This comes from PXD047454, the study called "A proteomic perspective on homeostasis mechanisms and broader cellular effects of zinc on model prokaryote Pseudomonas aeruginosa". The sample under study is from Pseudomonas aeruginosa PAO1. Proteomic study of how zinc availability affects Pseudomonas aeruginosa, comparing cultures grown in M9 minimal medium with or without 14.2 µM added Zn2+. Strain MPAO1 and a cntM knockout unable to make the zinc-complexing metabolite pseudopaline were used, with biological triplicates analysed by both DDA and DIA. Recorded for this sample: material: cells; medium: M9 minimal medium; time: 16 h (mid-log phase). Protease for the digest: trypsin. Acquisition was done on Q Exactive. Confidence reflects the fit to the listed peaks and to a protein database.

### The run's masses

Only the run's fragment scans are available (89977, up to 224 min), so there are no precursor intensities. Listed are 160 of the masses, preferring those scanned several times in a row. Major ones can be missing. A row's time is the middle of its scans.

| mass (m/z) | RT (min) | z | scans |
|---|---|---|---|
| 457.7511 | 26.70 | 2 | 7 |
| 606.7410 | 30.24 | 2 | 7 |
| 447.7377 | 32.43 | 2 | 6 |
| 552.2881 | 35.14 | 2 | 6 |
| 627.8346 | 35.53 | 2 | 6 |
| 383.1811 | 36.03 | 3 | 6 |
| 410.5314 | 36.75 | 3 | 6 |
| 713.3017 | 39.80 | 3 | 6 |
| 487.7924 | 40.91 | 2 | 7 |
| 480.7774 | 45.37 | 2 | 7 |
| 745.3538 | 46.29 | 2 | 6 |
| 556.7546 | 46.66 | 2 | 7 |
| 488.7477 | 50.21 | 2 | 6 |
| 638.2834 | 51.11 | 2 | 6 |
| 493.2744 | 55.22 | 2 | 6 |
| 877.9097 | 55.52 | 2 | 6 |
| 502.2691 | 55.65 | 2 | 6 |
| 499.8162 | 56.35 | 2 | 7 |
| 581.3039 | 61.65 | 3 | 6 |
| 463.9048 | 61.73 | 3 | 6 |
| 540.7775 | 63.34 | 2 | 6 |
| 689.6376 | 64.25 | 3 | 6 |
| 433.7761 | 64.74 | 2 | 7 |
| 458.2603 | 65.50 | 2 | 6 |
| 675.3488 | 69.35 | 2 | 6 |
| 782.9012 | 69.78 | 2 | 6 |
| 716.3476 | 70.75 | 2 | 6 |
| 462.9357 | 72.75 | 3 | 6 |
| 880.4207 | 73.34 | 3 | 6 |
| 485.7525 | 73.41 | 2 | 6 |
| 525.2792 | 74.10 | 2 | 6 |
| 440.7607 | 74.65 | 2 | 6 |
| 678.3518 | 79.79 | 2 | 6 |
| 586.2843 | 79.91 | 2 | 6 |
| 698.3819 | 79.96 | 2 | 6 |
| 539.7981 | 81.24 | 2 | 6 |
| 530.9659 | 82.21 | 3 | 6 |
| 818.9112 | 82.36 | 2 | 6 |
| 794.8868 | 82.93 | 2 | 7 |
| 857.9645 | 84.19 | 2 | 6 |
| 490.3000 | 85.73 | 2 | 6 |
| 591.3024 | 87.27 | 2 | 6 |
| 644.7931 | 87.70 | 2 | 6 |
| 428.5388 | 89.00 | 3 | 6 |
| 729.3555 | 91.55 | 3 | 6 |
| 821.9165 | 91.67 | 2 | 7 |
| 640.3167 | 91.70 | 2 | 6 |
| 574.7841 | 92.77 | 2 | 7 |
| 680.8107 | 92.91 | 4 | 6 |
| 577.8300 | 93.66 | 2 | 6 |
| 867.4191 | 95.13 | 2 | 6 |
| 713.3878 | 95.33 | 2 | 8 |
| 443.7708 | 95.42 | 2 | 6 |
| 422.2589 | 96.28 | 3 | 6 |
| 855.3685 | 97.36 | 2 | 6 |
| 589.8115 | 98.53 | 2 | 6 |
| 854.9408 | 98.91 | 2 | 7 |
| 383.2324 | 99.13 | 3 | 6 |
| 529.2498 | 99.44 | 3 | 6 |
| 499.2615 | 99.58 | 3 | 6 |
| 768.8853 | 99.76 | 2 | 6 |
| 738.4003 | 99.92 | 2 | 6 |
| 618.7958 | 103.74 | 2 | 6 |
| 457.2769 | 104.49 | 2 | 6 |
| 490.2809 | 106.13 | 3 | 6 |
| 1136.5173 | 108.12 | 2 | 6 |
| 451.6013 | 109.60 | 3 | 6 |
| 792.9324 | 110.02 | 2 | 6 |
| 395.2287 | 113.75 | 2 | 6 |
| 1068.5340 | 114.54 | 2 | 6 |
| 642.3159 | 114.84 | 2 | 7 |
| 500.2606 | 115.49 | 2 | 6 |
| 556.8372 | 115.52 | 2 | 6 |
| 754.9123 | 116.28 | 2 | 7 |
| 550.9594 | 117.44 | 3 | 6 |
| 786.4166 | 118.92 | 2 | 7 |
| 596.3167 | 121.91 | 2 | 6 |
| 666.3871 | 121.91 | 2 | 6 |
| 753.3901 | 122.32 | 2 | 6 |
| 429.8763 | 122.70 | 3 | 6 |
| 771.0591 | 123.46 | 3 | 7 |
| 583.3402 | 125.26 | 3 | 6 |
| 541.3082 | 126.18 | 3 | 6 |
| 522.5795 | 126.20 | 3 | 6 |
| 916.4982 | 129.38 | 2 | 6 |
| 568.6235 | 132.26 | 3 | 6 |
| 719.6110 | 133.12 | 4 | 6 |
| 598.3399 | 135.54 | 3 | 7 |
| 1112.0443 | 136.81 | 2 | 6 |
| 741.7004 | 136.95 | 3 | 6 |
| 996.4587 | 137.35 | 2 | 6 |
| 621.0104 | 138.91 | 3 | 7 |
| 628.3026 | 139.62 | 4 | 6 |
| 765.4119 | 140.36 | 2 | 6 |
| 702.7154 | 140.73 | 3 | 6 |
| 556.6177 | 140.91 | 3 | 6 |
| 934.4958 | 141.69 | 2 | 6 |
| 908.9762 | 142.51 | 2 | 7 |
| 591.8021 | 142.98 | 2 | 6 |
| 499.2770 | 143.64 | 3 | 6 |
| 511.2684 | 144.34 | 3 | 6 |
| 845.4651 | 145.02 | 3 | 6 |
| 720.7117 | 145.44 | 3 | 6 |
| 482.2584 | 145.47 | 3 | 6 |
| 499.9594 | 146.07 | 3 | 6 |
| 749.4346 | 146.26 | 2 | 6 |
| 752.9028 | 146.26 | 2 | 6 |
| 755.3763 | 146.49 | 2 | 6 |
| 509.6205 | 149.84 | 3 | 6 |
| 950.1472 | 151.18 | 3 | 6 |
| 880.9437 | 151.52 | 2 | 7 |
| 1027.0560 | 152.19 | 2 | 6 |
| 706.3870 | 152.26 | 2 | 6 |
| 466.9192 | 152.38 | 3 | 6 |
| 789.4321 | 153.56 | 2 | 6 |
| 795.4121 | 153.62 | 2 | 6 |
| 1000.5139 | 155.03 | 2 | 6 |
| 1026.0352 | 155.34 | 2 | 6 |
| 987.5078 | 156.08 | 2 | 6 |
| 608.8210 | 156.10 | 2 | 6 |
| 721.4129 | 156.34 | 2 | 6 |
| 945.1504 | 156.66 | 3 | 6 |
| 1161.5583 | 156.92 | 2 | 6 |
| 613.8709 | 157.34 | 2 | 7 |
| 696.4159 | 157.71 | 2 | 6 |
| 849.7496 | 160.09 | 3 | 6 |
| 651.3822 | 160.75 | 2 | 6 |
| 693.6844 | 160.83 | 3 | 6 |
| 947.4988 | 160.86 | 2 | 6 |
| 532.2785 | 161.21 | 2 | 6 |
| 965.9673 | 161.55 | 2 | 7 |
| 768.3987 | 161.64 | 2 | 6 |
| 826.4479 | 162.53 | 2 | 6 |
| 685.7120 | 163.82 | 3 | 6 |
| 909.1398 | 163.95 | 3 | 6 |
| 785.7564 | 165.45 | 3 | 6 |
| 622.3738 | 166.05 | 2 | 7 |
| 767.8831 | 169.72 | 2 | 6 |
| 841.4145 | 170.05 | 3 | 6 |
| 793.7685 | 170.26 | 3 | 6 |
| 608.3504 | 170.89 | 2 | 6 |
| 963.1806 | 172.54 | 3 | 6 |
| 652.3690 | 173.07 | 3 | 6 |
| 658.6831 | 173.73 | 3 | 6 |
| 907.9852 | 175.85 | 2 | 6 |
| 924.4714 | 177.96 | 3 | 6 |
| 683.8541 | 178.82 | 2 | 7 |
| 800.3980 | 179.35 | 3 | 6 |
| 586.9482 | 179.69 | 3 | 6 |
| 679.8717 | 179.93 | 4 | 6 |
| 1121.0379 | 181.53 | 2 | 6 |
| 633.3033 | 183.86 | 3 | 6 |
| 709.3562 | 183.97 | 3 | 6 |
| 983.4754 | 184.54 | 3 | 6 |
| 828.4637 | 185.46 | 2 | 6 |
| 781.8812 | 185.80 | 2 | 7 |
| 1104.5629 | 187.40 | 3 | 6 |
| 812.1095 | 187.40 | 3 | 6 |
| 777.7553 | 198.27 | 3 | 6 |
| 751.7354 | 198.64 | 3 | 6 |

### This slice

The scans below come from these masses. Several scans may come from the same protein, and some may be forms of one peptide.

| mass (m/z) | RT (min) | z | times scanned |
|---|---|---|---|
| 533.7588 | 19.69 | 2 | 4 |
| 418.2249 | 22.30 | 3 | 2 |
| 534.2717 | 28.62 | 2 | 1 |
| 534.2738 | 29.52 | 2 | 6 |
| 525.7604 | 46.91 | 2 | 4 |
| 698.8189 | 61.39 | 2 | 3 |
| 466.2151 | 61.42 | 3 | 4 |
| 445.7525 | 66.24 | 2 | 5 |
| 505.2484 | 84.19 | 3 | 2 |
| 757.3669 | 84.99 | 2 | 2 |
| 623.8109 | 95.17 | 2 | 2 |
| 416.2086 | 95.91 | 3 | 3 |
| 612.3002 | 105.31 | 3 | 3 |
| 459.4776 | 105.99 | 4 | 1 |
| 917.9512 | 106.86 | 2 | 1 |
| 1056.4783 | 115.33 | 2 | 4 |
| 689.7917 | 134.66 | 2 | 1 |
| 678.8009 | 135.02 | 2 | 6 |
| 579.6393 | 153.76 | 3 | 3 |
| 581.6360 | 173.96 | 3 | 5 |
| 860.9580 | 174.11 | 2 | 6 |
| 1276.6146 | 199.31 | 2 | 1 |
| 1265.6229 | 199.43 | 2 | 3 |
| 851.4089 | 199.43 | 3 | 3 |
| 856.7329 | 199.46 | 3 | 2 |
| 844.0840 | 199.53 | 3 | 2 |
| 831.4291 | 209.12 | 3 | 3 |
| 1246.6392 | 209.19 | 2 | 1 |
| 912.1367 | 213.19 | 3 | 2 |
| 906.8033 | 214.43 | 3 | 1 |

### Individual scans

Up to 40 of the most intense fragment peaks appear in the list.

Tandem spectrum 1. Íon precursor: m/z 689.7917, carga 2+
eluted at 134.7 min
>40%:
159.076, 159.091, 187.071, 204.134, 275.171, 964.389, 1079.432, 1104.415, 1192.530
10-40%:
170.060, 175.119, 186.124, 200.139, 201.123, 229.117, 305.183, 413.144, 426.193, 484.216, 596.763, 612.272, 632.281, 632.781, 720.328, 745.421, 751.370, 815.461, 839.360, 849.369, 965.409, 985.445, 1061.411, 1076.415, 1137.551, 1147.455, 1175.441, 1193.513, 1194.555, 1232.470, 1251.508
ID: DALDDEFFEAGK with a sodium ion in place of a proton (+21.982 Da) (unlocalised), fairly high
Assignments: 1079.432 (y_9), 159.076 (a_2), 204.134 (y_2), 275.171 (y_3), 187.071 (b_2), 1104.415 (b_9), 964.389 (y_8), 1192.530 (y_10), 1232.470 (b_11), 849.369 (y_7), 1175.441 (b_10), 632.781 (y_11++ M+1), 186.124 (y_2-H2O), 229.117 (internal-LD), 201.123 (internal-LD-CO), 632.281 (y_11++), 1076.415 (a_9), 720.328 (y_6), 1147.455 (a_10), 1061.411 (y_9-H2O), 426.193 (y_4), 596.763 (y_10++)

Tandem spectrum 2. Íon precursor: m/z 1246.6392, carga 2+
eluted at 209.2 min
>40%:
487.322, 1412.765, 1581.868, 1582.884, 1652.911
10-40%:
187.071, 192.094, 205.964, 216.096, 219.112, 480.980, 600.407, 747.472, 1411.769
ID: NTFAGEGYAGLSETALYFIGGIIK, fairly high
Assignments: 1652.911 (y_16), 487.322 (y_5), 1581.868 (y_15), 1411.769 (y_13), 747.472 (y_7), 216.096 (b_2), 600.407 (y_6), 219.112 (internal-FA), 187.071 (internal-GE)

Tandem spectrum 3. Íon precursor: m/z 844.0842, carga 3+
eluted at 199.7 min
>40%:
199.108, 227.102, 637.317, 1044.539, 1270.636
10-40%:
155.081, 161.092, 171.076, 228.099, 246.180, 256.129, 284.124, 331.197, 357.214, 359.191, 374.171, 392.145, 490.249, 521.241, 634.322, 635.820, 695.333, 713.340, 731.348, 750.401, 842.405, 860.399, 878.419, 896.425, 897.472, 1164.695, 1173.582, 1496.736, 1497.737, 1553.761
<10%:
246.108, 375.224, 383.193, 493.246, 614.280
ID: STGIGDTVFVGPEPEFFIFDEVK, high
Assignments: 1270.636 (y_10), 227.102 (internal-PE), 1044.539 (y_8), 637.317 (y_5), 199.108 (internal-PE-CO), 155.081 (internal-GP), 284.124 (internal-GPE), 897.472 (y_7), 374.171 (internal-PEF), 750.401 (y_6), 635.820 (y_10++), 228.099 (b_3-H2O), 490.249 (y_4), 1553.761 (y_13), 521.241 (internal-PEFF), 1173.582 (y_9), 331.197 (a_4), 392.145 (internal-FDE), 713.340 (b_8-H2O), 246.180 (y_2), 634.322 (internal-PEFFI), 1497.737 (y_12 M+1), 357.214 (y_3-H2O), 171.076 (b_2-H2O), 1496.736 (y_12), 878.419 (b_9), 731.348 (b_8), 359.191 (b_4), 161.092 (a_2), 375.224 (y_3), 246.108 (b_3), 383.193 (internal-VGPE), 614.280 (b_7-H2O)

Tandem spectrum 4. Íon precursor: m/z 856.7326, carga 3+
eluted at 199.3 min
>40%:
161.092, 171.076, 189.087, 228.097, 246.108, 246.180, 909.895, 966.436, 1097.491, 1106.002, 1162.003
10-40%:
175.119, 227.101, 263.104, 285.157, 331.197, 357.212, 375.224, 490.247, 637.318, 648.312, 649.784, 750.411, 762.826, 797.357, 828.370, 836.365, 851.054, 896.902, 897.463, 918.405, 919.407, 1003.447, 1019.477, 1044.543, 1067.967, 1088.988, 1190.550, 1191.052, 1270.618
Against scan 3, the neutral mass is about 37.95 Da heavier. The peaks in common include that scan's y_2, y_3, y_4, y_5, y_6, y_7, y_8 and y_10.
ID: STGIGDTVFVGPEPEFFIFDEVK plus a calcium ion in place of two protons (+37.947 Da), site not determined, fairly high
Assignments: 228.097 (b_3-H2O), 246.180 (y_2), 171.076 (b_2-H2O), 161.092 (a_2), 246.108 (b_3), 189.087 (b_2), 357.212 (y_3-H2O), 637.318 (y_5), 1191.052 (y_21++ M+1), 1270.618 (y_10), 919.407 (y_15++), 1019.477 (y_17++), 375.224 (y_3), 1044.543 (y_8), 1067.967 (y_18-H2O++), 897.463 (y_7), 1190.550 (y_21++), 851.054 (precursor-NH3+++), 227.101 (internal-PE), 263.104 (internal-FD), 490.247 (y_4), 750.411 (y_6)

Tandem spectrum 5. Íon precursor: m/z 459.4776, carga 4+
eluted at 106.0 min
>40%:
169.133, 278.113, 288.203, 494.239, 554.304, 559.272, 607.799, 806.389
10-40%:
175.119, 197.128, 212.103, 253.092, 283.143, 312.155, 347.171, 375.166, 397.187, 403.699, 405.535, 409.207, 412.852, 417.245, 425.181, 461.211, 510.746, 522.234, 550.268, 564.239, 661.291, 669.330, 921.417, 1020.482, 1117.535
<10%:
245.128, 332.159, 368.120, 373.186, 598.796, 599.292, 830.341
ID: GGYFPVPPVDHDHEIR, high
Assignments: 559.272 (y_9++), 554.304 (y_4), 607.799 (y_10++), 169.133 (internal-PV-CO), 288.203 (y_2), 278.113 (b_3), 806.389 (y_6), 494.239 (a_5), 921.417 (y_7), 175.119 (y_1), 522.234 (b_5), 409.207 (internal-PPVD), 669.330 (y_5), 397.187 (a_4), 405.535 (y_10+++), 403.699 (y_6++), 461.211 (y_7++), 510.746 (y_8++), 253.092 (internal-DH), 197.128 (internal-PV), 312.155 (internal-PVD), 425.181 (b_4), 550.268 (y_9-H2O++), 1117.535 (y_9), 661.291 (internal-PPVDHD), 1020.482 (y_8), 564.239 (internal-PVDHD), 417.245 (y_3), 373.186 (y_9+++), 368.120 (internal-DHD), 598.796 (y_10-H2O++), 245.128 (internal-FP)

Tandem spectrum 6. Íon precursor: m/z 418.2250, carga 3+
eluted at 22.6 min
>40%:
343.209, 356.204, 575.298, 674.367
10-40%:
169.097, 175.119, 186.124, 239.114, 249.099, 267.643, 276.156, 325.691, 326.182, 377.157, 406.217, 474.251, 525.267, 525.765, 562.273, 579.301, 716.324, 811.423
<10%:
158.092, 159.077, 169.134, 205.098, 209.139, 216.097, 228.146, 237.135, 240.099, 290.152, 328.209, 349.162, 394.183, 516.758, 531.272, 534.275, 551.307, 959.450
ID: GKQQHVTMPAR, high
Assignments: 575.298 (y_5), 343.209 (y_3), 674.367 (y_6), 326.182 (y_3-NH3), 175.119 (y_1), 474.251 (y_4), 579.301 (b_5), 186.124 (b_2), 811.423 (y_7), 525.765 (y_9-NH3++), 406.217 (y_7++), 525.267 (y_9-H2O++), 169.097 (b_2-NH3), 562.273 (b_5-NH3), 394.183 (internal-QQH), 209.139 (internal-HV-CO), 158.092 (y_1-NH3), 237.135 (internal-HV), 228.146 (y_2-H2O), 534.275 (y_9++), 551.307 (a_5), 290.152 (b_5++)

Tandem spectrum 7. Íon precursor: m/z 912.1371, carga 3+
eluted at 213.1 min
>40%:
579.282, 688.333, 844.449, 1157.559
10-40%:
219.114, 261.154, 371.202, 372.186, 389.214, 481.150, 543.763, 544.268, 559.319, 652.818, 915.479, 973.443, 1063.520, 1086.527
ID: FPDPAANPYLAFAALLM[+15.9949]AGLDGIQNK, fairly high
Assignments: 1157.559 (b_11), 844.449 (y_8), 372.186 (y_3-NH3), 261.154 (y_2), 973.443 (b_9), 1086.527 (b_10), 559.319 (y_5), 915.479 (y_9), 371.202 (y_3-H2O), 389.214 (y_3), 219.114 (internal-AF)

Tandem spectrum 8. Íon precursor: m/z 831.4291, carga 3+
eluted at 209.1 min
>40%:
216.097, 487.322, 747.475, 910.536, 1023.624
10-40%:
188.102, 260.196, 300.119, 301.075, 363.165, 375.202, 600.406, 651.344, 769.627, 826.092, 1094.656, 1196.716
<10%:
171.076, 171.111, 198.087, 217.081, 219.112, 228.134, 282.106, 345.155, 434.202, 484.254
Same neutral mass as scan 2, at another charge and at about the same time. The peaks in common include scan 2's b_2, y_5, y_6 and y_7.
ID: NTFAGEGYAGLSETALYFIGGIIK, fairly high
Assignments: 910.536 (y_8), 487.322 (y_5), 747.475 (y_7), 216.097 (b_2), 1023.624 (y_9), 600.406 (y_6), 363.165 (b_3), 260.196 (y_2), 188.102 (a_2), 375.202 (internal-FIGG), 1094.656 (y_10), 171.111 (internal-GL), 228.134 (internal-IGG), 345.155 (b_3-H2O), 434.202 (b_4), 217.081 (internal-SE), 198.087 (b_2-H2O), 219.112 (internal-FA)

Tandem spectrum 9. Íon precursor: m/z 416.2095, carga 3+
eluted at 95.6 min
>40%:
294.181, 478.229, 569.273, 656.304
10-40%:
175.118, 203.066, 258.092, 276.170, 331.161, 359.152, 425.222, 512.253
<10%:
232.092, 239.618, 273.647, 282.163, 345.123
ID: FKSDISGSMFK, high
Assignments: 294.181 (y_2), 569.273 (y_5), 656.304 (y_6), 478.229 (b_4), 276.170 (b_2), 425.222 (y_3), 331.161 (b_6-NH3++), 512.253 (y_4), 203.066 (internal-SD), 232.092 (internal-SGS), 239.618 (b_4++)

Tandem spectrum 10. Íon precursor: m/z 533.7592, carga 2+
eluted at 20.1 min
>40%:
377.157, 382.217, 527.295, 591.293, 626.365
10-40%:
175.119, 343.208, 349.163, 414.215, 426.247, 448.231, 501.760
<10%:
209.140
ID: [-17.0265]-QQHVTM[+15.9949]PAR, high
Assignments: 377.157 (b_3), 527.295 (y_5-CH4SO), 591.293 (y_5), 626.365 (y_6-CH4SO), 382.217 (y_7-CH4SO++), 349.163 (a_3), 501.760 (precursor-CH4SO++), 426.247 (y_4-CH4SO), 343.208 (y_3), 175.119 (y_1), 414.215 (y_7++)

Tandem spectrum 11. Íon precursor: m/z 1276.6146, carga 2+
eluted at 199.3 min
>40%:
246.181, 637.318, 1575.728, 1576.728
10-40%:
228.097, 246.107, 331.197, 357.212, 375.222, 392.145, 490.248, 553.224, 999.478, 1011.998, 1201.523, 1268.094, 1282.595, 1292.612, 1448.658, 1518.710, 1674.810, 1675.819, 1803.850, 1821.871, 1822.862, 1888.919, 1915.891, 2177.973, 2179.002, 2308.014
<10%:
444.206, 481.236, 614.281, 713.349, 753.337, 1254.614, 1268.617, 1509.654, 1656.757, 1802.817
Against scan 3, this peptide measures about 21.98 Da heavier. Shared peaks include scan 3's b_3, y_2, y_3, y_4 and y_5. Moved by the same mass: that scan's y_10 to 1292.612, y_12 to 1518.710, y_13 to 1575.728.
ID: STGIGDTVFVGPEPEFFIFDEVK, carrying a sodium ion in place of a proton (+21.982 Da) at an undetermined site, fairly high
Assignments: 1576.728 (y_13 M+1), 1575.728 (y_13), 246.181 (y_2), 637.318 (y_5), 1822.862 (y_15 M+1), 1675.819 (y_14 M+1), 357.212 (y_3-H2O), 375.222 (y_3), 490.248 (y_4), 1674.810 (y_14), 1821.871 (y_15), 1915.891 (b_18), 228.097 (b_3-H2O), 1803.850 (y_15-H2O), 1268.094 (precursor-NH3++), 392.145 (internal-FDE), 246.107 (b_3), 1292.612 (y_10), 1518.710 (y_12), 1802.817 (b_17), 614.281 (b_7-H2O), 713.349 (b_8-H2O)

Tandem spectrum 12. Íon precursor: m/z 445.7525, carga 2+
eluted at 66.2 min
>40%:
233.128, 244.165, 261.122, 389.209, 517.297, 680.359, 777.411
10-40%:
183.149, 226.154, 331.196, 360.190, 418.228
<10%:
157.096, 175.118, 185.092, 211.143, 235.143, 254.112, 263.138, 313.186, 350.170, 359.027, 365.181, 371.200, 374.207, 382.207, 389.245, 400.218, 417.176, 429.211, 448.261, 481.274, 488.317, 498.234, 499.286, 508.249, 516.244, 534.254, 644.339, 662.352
ID: IPYVSSPK, high
Assignments: 389.209 (y_7++), 680.359 (y_6), 517.297 (y_5), 233.128 (internal-PY-CO), 244.165 (y_2), 777.411 (y_7), 261.122 (internal-PY), 418.228 (y_4), 331.196 (y_3), 183.149 (a_2), 226.154 (y_2-H2O), 360.190 (internal-PYV), 235.143 (internal-YV-CO), 211.143 (b_2), 534.254 (internal-PYVSS), 263.138 (internal-YV), 400.218 (y_4-H2O), 313.186 (y_3-H2O), 499.286 (y_5-H2O), 662.352 (y_6-H2O), 350.170 (internal-YVS), 185.092 (internal-SP), 374.207 (b_3), 157.096 (internal-SP-CO)

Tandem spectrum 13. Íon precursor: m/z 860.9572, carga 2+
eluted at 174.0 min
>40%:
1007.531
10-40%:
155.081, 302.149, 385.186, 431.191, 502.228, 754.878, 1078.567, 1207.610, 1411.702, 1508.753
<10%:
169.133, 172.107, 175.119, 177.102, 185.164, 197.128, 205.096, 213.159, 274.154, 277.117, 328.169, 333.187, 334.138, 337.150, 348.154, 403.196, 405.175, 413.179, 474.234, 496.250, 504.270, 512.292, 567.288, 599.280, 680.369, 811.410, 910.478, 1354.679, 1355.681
ID: LVPGFEAPVMLAYSAR, high
Assignments: 1007.531 (y_9), 1078.567 (y_10), 431.191 (internal-PGFE), 502.228 (internal-PGFEA), 155.081 (internal-PG), 302.149 (internal-PGF), 1207.610 (y_11), 1508.753 (y_14), 754.878 (y_14++), 1411.702 (y_13), 811.410 (y_7), 567.288 (y_5), 185.164 (a_2), 680.369 (y_6), 348.154 (internal-FEA), 1355.681 (y_12 M+1), 1354.679 (y_12), 277.117 (internal-FE), 910.478 (y_8), 205.096 (internal-GF), 496.250 (y_4), 177.102 (internal-GF-CO), 405.175 (internal-GFEA), 334.138 (internal-GFE), 175.119 (y_1), 333.187 (y_3), 504.270 (y_9++), 328.169 (internal-PVM), 197.128 (internal-VP), 213.159 (b_2), 512.292 (internal-PVMLA), 599.280 (internal-PGFEAP), 169.133 (internal-VP-CO)

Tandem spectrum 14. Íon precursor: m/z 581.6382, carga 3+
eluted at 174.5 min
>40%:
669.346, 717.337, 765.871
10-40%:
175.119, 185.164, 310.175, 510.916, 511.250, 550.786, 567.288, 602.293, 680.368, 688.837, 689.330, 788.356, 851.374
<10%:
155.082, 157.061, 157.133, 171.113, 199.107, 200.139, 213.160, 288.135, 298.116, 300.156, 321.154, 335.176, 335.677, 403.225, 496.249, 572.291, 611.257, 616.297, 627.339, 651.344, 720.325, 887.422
ID: LVPGFEAPVMLAYSAR + a sodium ion in place of a proton (+21.982 Da) (site open), low
Assignments: 765.871 (y_14++), 717.337 (y_13++), 175.119 (y_1), 185.164 (a_2), 567.288 (y_5), 688.837 (y_12++), 680.368 (y_6), 510.916 (y_14+++), 496.249 (y_4), 155.082 (internal-PG), 213.160 (b_2)

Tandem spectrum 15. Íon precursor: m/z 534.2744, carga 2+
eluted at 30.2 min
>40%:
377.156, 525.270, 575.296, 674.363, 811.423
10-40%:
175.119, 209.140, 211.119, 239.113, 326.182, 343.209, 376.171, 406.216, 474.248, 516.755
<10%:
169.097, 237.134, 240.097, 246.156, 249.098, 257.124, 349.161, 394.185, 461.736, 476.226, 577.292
Against scan 6, the neutral mass is about 185.12 Da lighter. Shared peaks include scan 6's y_1, y_3, y_4, y_5, y_6, y_7 and y_7++. Shifted by that mass: that scan's b_5 to 394.185 (b_3 here).
ID: QQHVTMPAR, high
Assignments: 575.296 (y_5), 674.363 (y_6), 377.156 (b_3-NH3), 811.423 (y_7), 525.270 (precursor-H2O++), 175.119 (y_1), 239.113 (b_2-H2O), 343.209 (y_3), 326.182 (y_3-NH3), 406.216 (y_7++), 474.248 (y_4), 209.140 (internal-HV-CO), 376.171 (b_3-H2O), 240.097 (b_2-NH3), 237.134 (internal-HV), 394.185 (b_3), 476.226 (b_4-NH3), 257.124 (b_2), 461.736 (y_8-NH3++), 246.156 (y_2), 169.097 (internal-PA)

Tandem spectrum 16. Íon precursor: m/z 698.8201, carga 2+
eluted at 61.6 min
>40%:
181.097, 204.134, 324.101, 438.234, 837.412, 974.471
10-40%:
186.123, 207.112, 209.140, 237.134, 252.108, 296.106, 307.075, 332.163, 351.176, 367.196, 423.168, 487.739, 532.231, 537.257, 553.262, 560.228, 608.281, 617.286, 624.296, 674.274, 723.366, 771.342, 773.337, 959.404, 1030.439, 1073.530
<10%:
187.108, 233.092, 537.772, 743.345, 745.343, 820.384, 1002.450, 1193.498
ID: YC[+57.0215]VHNVADAYGK, high
Assignments: 204.134 (y_2), 324.101 (b_2), 974.471 (y_9), 438.234 (y_4), 837.412 (y_8), 367.196 (y_3), 487.739 (y_9++), 773.337 (b_6), 1030.439 (b_9), 959.404 (b_8), 624.296 (y_6), 674.274 (b_5), 186.123 (y_2-H2O), 1073.530 (y_10), 723.366 (y_7), 560.228 (b_4), 553.262 (y_5), 617.286 (y_11++), 252.108 (internal-HN), 532.231 (a_4), 237.134 (internal-VH), 351.176 (internal-VHN), 296.106 (a_2), 423.168 (b_3), 209.140 (internal-VH-CO), 608.281 (y_11-H2O++), 1002.450 (a_9), 745.343 (a_6), 1193.498 (b_10), 820.384 (y_8-NH3), 187.108 (y_2-NH3)

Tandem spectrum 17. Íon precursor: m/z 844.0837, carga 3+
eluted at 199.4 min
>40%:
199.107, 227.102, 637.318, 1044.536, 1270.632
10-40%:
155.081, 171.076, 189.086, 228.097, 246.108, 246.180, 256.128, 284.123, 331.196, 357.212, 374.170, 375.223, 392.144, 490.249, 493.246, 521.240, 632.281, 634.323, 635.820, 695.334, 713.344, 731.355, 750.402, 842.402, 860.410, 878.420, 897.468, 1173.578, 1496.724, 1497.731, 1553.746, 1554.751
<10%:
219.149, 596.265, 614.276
Same precursor as scan 3 and at about the same time. Recurring here: that scan's y_6, y_7, y_8, y_9, y_10, y_10++, y_12 and y_13.
ID: STGIGDTVFVGPEPEFFIFDEVK, high
Assignments: 1270.632 (y_10), 227.102 (internal-PE), 637.318 (y_5), 199.107 (internal-PE-CO), 1044.536 (y_8), 750.402 (y_6), 897.468 (y_7), 284.123 (internal-GPE), 155.081 (internal-GP), 374.170 (internal-PEF), 635.820 (y_10++), 228.097 (b_3-H2O), 521.240 (internal-PEFF), 490.249 (y_4), 1554.751 (y_13 M+1), 246.180 (y_2), 1553.746 (y_13), 1173.578 (y_9), 713.344 (b_8-H2O), 392.144 (internal-FDE), 878.420 (b_9), 246.108 (b_3), 860.410 (b_9-H2O), 634.323 (internal-PEFFI), 731.355 (b_8), 1497.731 (y_12 M+1), 1496.724 (y_12), 375.223 (y_3), 171.076 (b_2-H2O), 357.212 (y_3-H2O), 632.281 (b_7), 189.086 (b_2), 614.276 (b_7-H2O)

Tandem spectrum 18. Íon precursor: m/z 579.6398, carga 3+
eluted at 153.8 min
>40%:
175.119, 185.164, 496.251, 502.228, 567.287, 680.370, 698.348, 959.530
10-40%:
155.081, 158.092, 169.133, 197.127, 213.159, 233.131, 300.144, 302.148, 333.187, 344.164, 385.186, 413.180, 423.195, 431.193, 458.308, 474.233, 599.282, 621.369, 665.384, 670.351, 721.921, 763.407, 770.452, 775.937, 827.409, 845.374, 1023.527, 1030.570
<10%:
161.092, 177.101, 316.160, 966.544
Relative to scan 13, the neutral mass is about 16.00 Da heavier. The peaks in common include that scan's b_2, y_1, y_3, y_4, y_5 and y_6. Shifted by that mass: scan 13's y_7 to 827.409, y_9 to 1023.527.
ID: LVPGFEAPVM[+15.9949]LAYSAR, high
Assignments: 496.251 (y_4), 567.287 (y_5), 502.228 (internal-PGFEA), 680.370 (y_6), 185.164 (a_2), 959.530 (y_9-CH4SO), 175.119 (y_1), 431.193 (internal-PGFE), 763.407 (y_7-CH4SO), 155.081 (internal-PG), 827.409 (y_7), 302.148 (internal-PGF), 333.187 (y_3), 213.159 (b_2), 344.164 (internal-PVM[+15.9949]), 169.133 (internal-VP-CO), 1030.570 (y_10-CH4SO), 1023.527 (y_9), 599.282 (internal-PGFEAP), 158.092 (y_1-NH3), 197.127 (internal-VP), 316.160 (y_3-NH3)

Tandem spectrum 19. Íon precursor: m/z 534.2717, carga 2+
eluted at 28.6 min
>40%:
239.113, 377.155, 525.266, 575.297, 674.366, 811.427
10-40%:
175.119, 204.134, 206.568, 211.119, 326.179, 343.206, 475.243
Same precursor as scan 15, but 2 min earlier. Shared peaks include scan 15's y_1, y_3, y_5, y_6 and y_7.
ID: QQHVTMPAR, high
Assignments: 575.297 (y_5), 811.427 (y_7), 674.366 (y_6), 525.266 (precursor-H2O++), 377.155 (b_3-NH3), 239.113 (b_2-H2O), 175.119 (y_1), 326.179 (y_3-NH3), 343.206 (y_3), 475.243 (b_4-H2O)

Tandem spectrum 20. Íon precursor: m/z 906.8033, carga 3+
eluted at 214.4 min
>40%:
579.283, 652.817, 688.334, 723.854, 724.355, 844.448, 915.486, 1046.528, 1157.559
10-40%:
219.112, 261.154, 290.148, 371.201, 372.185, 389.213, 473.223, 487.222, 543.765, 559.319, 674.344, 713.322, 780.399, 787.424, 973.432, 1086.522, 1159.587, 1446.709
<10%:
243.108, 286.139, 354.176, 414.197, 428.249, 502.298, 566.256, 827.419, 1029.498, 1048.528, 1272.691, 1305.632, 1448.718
Against scan 7, this peptide measures about 16.00 Da lighter. Shared peaks include that scan's b_9, b_10, b_11, y_2, y_3, y_5, y_8 and y_9.
ID: FPDPAANPYLAFAALLMAGLDGIQNK, fairly high / PFDPAANPYLAFAALLMAGLDGIQNK, very low
Two adjacent residues could be the other way round.
Assignments for the leading candidate: 1157.559 (b_11), 844.448 (y_8), 915.486 (y_9), 1046.528 (y_10), 559.319 (y_5), 372.185 (y_3-NH3), 389.213 (y_3), 674.344 (y_6), 1086.522 (b_10), 261.154 (y_2), 371.201 (y_3-H2O), 219.112 (internal-AF), 290.148 (internal-AFA), 713.322 (b_7), 1446.709 (b_14), 973.432 (b_9), 787.424 (y_7), 1272.691 (y_12), 286.139 (internal-GLD), 354.176 (internal-PAAN), 414.197 (internal-DGIQ), 502.298 (y_4), 566.256 (internal-PDPAAN), 827.419 (y_8-NH3), 1029.498 (y_10-NH3), 243.108 (internal-QN)

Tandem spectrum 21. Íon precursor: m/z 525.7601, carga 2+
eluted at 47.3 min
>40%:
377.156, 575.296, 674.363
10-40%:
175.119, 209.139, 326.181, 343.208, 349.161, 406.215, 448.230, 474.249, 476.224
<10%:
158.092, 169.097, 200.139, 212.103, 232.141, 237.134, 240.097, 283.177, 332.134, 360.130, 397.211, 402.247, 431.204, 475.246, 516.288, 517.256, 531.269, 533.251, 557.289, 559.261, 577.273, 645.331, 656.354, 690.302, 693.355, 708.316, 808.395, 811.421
Compared with scan 10, the neutral mass is about 16.00 Da lighter. Shared peaks include that scan's b_3, y_1 and y_3. Shifted by that mass, divided by the ion's charge: scan 10's y_5 to 575.296, y_7++ to 406.215.
ID: [-17.0265]-QQHVTMPAR, high
Assignments: 575.296 (y_5), 377.156 (b_3), 674.363 (y_6), 343.208 (y_3), 349.161 (a_3), 326.181 (y_3-NH3), 175.119 (y_1), 474.249 (y_4), 406.215 (y_7++), 448.230 (a_4), 476.224 (b_4), 209.139 (internal-HV-CO), 577.273 (b_5), 559.261 (b_5-H2O), 811.421 (y_7), 237.134 (internal-HV), 360.130 (b_3-NH3), 240.097 (b_2), 169.097 (internal-PA), 656.354 (y_6-H2O), 690.302 (b_6-H2O), 708.316 (b_6), 158.092 (y_1-NH3), 212.103 (a_2), 557.289 (y_5-H2O), 397.211 (y_7-H2O++)

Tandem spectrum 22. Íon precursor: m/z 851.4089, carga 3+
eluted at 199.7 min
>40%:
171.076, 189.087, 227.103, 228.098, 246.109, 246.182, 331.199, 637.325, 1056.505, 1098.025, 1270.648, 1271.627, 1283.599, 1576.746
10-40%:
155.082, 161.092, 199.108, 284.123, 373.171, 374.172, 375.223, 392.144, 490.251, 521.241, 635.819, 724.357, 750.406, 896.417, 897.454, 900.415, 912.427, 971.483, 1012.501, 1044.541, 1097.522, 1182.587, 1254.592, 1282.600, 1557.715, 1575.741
The same neutral mass as scan 11, at another charge and at about the same time. A modification may sit on another residue here, which would move the fragments between the two sites. Recurring here: that scan's b_3, y_2, y_3, y_4 and y_5.
ID: STGIGDTVFVGPEPEFFIFDEVK + a sodium ion in place of a proton (+21.982 Da) (site open), fairly high
Assignments: 228.098 (b_3-H2O), 1098.025 (y_19++ M+1), 1270.648 (y_10), 227.103 (internal-PE), 171.076 (b_2-H2O), 246.109 (b_3), 637.325 (y_5), 1283.599 (b_13 M+1), 246.182 (y_2), 189.087 (b_2), 1056.505 (b_11), 161.092 (a_2), 1182.587 (y_21++), 1097.522 (y_19++), 374.172 (internal-PEF), 1254.592 (a_13), 1282.600 (b_13), 897.454 (y_7), 750.406 (y_6), 490.251 (y_4), 155.082 (internal-GP), 1044.541 (y_8), 199.108 (internal-PE-CO), 375.223 (y_3), 900.415 (b_9), 521.241 (internal-PEFF), 635.819 (y_10++), 284.123 (internal-GPE), 392.144 (internal-FDE)

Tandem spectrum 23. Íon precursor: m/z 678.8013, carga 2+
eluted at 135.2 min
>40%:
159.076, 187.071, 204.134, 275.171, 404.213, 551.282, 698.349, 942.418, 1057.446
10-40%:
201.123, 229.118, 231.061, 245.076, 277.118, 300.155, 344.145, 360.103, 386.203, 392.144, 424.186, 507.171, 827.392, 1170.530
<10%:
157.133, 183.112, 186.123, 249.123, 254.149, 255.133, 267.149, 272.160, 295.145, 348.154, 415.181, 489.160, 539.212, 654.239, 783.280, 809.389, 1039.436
Against scan 1, this peptide measures about 21.98 Da lighter. The peaks in common include scan 1's b_2, y_2 and y_3. Shifted by that mass: that scan's y_4 to 404.213, y_6 to 698.349, y_7 to 827.392, y_8 to 942.418, y_9 to 1057.446.
ID: DALDDEFFEAGK, high
Assignments: 187.071 (b_2), 1057.446 (y_9), 159.076 (a_2), 275.171 (y_3), 942.418 (y_8), 551.282 (y_5), 404.213 (y_4), 698.349 (y_6), 204.134 (y_2), 360.103 (internal-DDE), 827.392 (y_7), 386.203 (y_4-H2O), 277.118 (internal-EF), 507.171 (internal-DDEF), 229.118 (internal-LD), 1170.530 (y_10), 300.155 (b_3), 392.144 (internal-DEF), 201.123 (internal-LD-CO), 344.145 (internal-LDD), 245.076 (internal-DE), 424.186 (internal-EFF), 231.061 (internal-DD), 186.123 (y_2-H2O), 272.160 (a_3), 348.154 (internal-FEA), 295.145 (internal-FF), 267.149 (internal-FF-CO), 1039.436 (y_9-H2O), 809.389 (y_7-H2O), 415.181 (b_4), 539.212 (internal-DEFF), 249.123 (internal-EF-CO)

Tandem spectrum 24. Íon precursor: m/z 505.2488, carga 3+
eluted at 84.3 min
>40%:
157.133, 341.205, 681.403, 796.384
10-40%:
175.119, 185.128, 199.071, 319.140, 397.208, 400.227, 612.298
ID: ALNGFTNPSTNSYK, fairly high
Assignments: 157.133 (a_2), 796.384 (y_7), 319.140 (internal-NGF), 612.298 (y_5), 185.128 (b_2), 397.208 (y_3)

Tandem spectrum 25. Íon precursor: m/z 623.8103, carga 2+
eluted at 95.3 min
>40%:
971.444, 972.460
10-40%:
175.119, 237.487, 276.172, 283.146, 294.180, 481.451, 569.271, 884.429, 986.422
Same neutral mass as scan 9, in a different charge state and at about the same time. The peaks in common include that scan's b_2, y_2 and y_5.
ID: FKSDISGSMFK, fairly high
Assignments: 971.444 (y_9), 294.180 (y_2), 569.271 (y_5), 276.172 (b_2)

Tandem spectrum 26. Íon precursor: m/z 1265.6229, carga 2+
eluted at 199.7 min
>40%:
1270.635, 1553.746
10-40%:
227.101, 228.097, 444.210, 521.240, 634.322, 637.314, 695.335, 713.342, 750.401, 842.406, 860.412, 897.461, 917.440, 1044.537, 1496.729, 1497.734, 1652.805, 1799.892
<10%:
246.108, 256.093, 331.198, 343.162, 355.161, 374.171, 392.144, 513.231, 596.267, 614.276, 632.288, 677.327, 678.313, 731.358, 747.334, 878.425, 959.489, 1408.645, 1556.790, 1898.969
Same neutral mass as scan 3, at another charge and at about the same time. Recurring here: scan 3's b_9, y_5, y_6, y_7, y_8, y_10, y_12 and y_13.
ID: STGIGDTVFVGPEPEFFIFDEVK, high
Assignments: 1553.746 (y_13), 1270.635 (y_10), 1497.734 (y_12 M+1), 1799.892 (y_15), 1496.729 (y_12), 1652.805 (y_14), 637.314 (y_5), 750.401 (y_6), 860.412 (b_9-H2O), 897.461 (y_7), 713.342 (b_8-H2O), 228.097 (b_3-H2O), 227.101 (internal-PE), 521.240 (internal-PEFF), 1044.537 (y_8), 634.322 (internal-PEFFI), 614.276 (b_7-H2O), 1898.969 (y_16), 343.162 (internal-GIGD), 731.358 (b_8), 513.231 (b_6-H2O), 632.288 (b_7), 374.171 (internal-PEF), 392.144 (internal-FDE), 959.489 (b_10-H2O), 246.108 (b_3), 878.425 (b_9), 747.334 (internal-PEPEFF)

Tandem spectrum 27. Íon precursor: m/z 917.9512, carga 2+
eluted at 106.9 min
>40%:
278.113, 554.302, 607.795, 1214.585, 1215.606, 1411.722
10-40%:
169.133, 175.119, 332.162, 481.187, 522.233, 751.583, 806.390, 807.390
Same neutral mass as scan 5, at another charge. Recurring here: scan 5's b_3, b_5, y_1, y_4, y_6 and y_10++.
ID: GGYFPVPPVDHDHEIR, fairly high
Assignments: 607.795 (y_10++), 1214.585 (y_10), 554.302 (y_4), 278.113 (b_3), 807.390 (y_6 M+1), 806.390 (y_6), 175.119 (y_1), 522.233 (b_5)

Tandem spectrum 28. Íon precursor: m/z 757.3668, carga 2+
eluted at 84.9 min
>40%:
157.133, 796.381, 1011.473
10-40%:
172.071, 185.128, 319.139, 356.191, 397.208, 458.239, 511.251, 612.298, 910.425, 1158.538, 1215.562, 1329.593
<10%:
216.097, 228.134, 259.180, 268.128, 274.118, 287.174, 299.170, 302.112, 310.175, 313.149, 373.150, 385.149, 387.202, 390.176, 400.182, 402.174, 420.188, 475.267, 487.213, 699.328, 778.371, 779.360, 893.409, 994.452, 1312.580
Same neutral mass as scan 24, at another charge. Recurring here: scan 24's b_2, y_3, y_5 and y_7.
ID: ALNGFTNPSTNSYK, high
Assignments: 796.381 (y_7), 1011.473 (y_9), 157.133 (a_2), 910.425 (y_8), 185.128 (b_2), 319.139 (internal-NGF), 1215.562 (y_11), 1158.538 (y_10), 172.071 (internal-NG), 511.251 (y_4), 1329.593 (y_12), 612.298 (y_5), 356.191 (b_4), 397.208 (y_3), 699.328 (y_6), 313.149 (internal-TNP), 779.360 (y_7-NH3), 310.175 (y_2), 778.371 (y_7-H2O), 299.170 (b_3), 1312.580 (y_12-NH3), 400.182 (internal-TNPS), 228.134 (internal-LN), 487.213 (internal-PSTNS), 994.452 (y_9-NH3), 420.188 (internal-NGFT), 216.097 (internal-TN)

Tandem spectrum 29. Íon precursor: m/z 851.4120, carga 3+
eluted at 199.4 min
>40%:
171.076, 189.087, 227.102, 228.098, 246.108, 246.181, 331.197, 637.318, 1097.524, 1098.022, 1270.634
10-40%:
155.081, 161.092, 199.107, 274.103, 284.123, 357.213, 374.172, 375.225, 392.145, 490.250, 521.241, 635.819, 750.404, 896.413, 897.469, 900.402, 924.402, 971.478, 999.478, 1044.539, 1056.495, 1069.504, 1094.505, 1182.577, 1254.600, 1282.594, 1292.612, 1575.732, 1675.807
ID: unknown

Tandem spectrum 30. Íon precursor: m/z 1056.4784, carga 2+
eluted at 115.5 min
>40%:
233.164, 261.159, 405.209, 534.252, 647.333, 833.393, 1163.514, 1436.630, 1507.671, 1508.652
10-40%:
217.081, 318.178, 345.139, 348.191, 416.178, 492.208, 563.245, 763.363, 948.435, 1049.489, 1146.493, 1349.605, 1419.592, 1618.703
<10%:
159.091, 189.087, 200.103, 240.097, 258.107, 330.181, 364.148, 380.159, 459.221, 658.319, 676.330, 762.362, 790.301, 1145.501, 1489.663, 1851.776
ID: IFSEQASWNTDADIESGNK, high
Assignments: 1436.630 (y_13), 1163.514 (y_11), 405.209 (y_4), 233.164 (a_2), 534.252 (y_5), 261.159 (b_2), 1507.671 (y_14), 647.333 (y_6), 833.393 (y_8), 345.139 (internal-SEQ), 1349.605 (y_12), 1049.489 (y_10), 948.435 (y_9), 217.081 (internal-SE), 416.178 (internal-SEQA), 348.191 (b_3), 492.208 (internal-FSEQ), 1618.703 (y_15-NH3), 318.178 (y_3), 1146.493 (y_11-NH3), 763.363 (b_7), 1419.592 (y_13-NH3), 762.362 (y_7), 676.330 (b_6), 1145.501 (y_11-H2O), 1851.776 (b_17), 1489.663 (y_14-H2O), 258.107 (internal-EQ), 330.181 (b_3-H2O), 240.097 (internal-EQ-H2O), 364.148 (internal-FSE), 459.221 (b_4-H2O), 658.319 (b_6-H2O), 200.103 (internal-QA), 189.087 (internal-SE-CO), 159.091 (W immonium)

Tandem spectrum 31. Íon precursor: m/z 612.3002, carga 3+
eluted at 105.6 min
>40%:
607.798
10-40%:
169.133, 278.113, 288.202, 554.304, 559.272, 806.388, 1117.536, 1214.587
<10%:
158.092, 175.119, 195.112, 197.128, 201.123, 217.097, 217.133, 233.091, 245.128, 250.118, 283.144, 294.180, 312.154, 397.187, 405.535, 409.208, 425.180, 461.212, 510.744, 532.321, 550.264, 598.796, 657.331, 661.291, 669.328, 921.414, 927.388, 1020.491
The same neutral mass as scan 5, at another charge and at about the same time. The peaks in common include scan 5's y_6, y_7, y_7++, y_8, y_8++, y_9, y_9++ and y_10++.
ID: GGYFPVPPVDHDHEIR, high
Assignments: 607.798 (y_10++), 278.113 (b_3), 559.272 (y_9++), 554.304 (y_4), 169.133 (internal-PV-CO), 288.202 (y_2), 1117.536 (y_9), 806.388 (y_6), 1214.587 (y_10), 409.208 (internal-PPVD), 197.128 (internal-PV), 598.796 (y_10-H2O++), 661.291 (internal-PPVDHD), 175.119 (y_1), 397.187 (a_4), 921.414 (y_7), 1020.491 (y_8), 294.180 (internal-PVP), 510.744 (y_8++), 245.128 (internal-FP), 669.328 (y_5), 312.154 (internal-PVD), 250.118 (a_3), 217.133 (internal-FP-CO), 461.212 (y_7++), 657.331 (y_11++), 550.264 (y_9-H2O++), 158.092 (y_1-NH3), 195.112 (internal-PP), 425.180 (b_4)

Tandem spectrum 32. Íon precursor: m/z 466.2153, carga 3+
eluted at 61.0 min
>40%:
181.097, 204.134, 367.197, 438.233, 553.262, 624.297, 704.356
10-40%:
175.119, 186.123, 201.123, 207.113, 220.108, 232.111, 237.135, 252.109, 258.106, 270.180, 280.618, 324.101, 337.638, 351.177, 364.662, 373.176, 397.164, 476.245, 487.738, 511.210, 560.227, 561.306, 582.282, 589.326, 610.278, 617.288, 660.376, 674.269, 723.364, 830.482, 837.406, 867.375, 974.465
The same neutral mass as scan 16, in a different charge state. Recurring here: scan 16's y_4, y_5, y_6, y_7, y_8, y_9, y_9++ and y_11++.
ID: YC[+57.0215]VHNVADAYGK, high
Assignments: 204.134 (y_2), 438.233 (y_4), 367.197 (y_3), 624.297 (y_6), 553.262 (y_5), 351.177 (internal-VHN), 237.135 (internal-VH), 337.638 (b_5++), 186.123 (y_2-H2O), 837.406 (y_8), 487.738 (y_9++), 674.269 (b_5), 511.210 (internal-C[+57.0215]VHN), 397.164 (internal-C[+57.0215]VH), 252.109 (internal-HN), 324.101 (b_2), 258.106 (internal-ADA), 560.227 (b_4), 617.288 (y_11++), 723.364 (y_7), 280.618 (b_4++), 974.465 (y_9)

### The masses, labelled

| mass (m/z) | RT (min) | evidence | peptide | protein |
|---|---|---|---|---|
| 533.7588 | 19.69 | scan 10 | [-17.0265]-QQHVTM[+15.9949]PAR | glnA |
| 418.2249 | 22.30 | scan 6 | GKQQHVTMPAR | glnA |
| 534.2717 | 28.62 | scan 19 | QQHVTMPAR | glnA |
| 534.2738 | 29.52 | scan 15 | QQHVTMPAR | glnA |
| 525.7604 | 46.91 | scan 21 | [-17.0265]-QQHVTMPAR | glnA |
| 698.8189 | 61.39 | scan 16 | YC[+57.0215]VHNVADAYGK | glnA |
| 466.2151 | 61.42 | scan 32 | YC[+57.0215]VHNVADAYGK | glnA |
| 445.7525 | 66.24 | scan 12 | IPYVSSPK | glnA |
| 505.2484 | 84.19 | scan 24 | ALNGFTNPSTNSYK | glnA |
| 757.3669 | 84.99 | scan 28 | ALNGFTNPSTNSYK | glnA |
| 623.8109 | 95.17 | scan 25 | FKSDISGSMFK | glnA |
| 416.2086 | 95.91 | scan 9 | FKSDISGSMFK | glnA |
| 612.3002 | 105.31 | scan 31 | GGYFPVPPVDHDHEIR | glnA |
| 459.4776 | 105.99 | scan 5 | GGYFPVPPVDHDHEIR | glnA |
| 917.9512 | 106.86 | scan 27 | GGYFPVPPVDHDHEIR | glnA |
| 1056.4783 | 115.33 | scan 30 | IFSEQASWNTDADIESGNK | glnA |
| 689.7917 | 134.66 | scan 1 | DALDDEFFEAGK + a sodium ion in place of a proton (+21.982 Da) (site open) | glnA |
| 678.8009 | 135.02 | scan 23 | DALDDEFFEAGK | glnA |
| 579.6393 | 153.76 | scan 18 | LVPGFEAPVM[+15.9949]LAYSAR | glnA |
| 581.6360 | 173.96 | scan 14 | LVPGFEAPVMLAYSAR with a sodium ion in place of a proton (+21.982 Da) (unlocalised) (only a guess) | glnA, if the peptide is right |
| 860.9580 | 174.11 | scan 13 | LVPGFEAPVMLAYSAR | glnA |
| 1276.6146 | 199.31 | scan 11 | STGIGDTVFVGPEPEFFIFDEVK + a sodium ion in place of a proton (+21.982 Da) (site open) | glnA |
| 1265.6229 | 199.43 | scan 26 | STGIGDTVFVGPEPEFFIFDEVK | glnA |
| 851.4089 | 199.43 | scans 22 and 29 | STGIGDTVFVGPEPEFFIFDEVK + a sodium ion in place of a proton (+21.982 Da) (site open) | glnA |
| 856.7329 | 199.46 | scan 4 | STGIGDTVFVGPEPEFFIFDEVK with a calcium ion in place of two protons (+37.947 Da); the site is not settled | glnA |
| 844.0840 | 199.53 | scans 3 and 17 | STGIGDTVFVGPEPEFFIFDEVK | glnA |
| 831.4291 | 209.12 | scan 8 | NTFAGEGYAGLSETALYFIGGIIK | glnA |
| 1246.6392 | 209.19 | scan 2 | NTFAGEGYAGLSETALYFIGGIIK | glnA |
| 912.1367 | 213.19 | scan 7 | FPDPAANPYLAFAALLM[+15.9949]AGLDGIQNK | glnA |
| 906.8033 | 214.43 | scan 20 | FPDPAANPYLAFAALLMAGLDGIQNK | glnA |

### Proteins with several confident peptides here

- Scans 1, 2, 3, 4, 5, 6, 7, 8, 9, 10, 11, 12, 13, 15, 16, 17, 18, 19, 20, 21, 22, 23, 24, 25, 26, 27, 28, 30, 31 and 32: 13 peptides of Glutamine synthetase (glnA, Q9HU65). These scans cover residues 26-48, 118-170, 178-193, 241-252, 281-304, 308-321, 323-338, 346-353 and 361-386 of its 469 residues. Scan 14 may belong here too.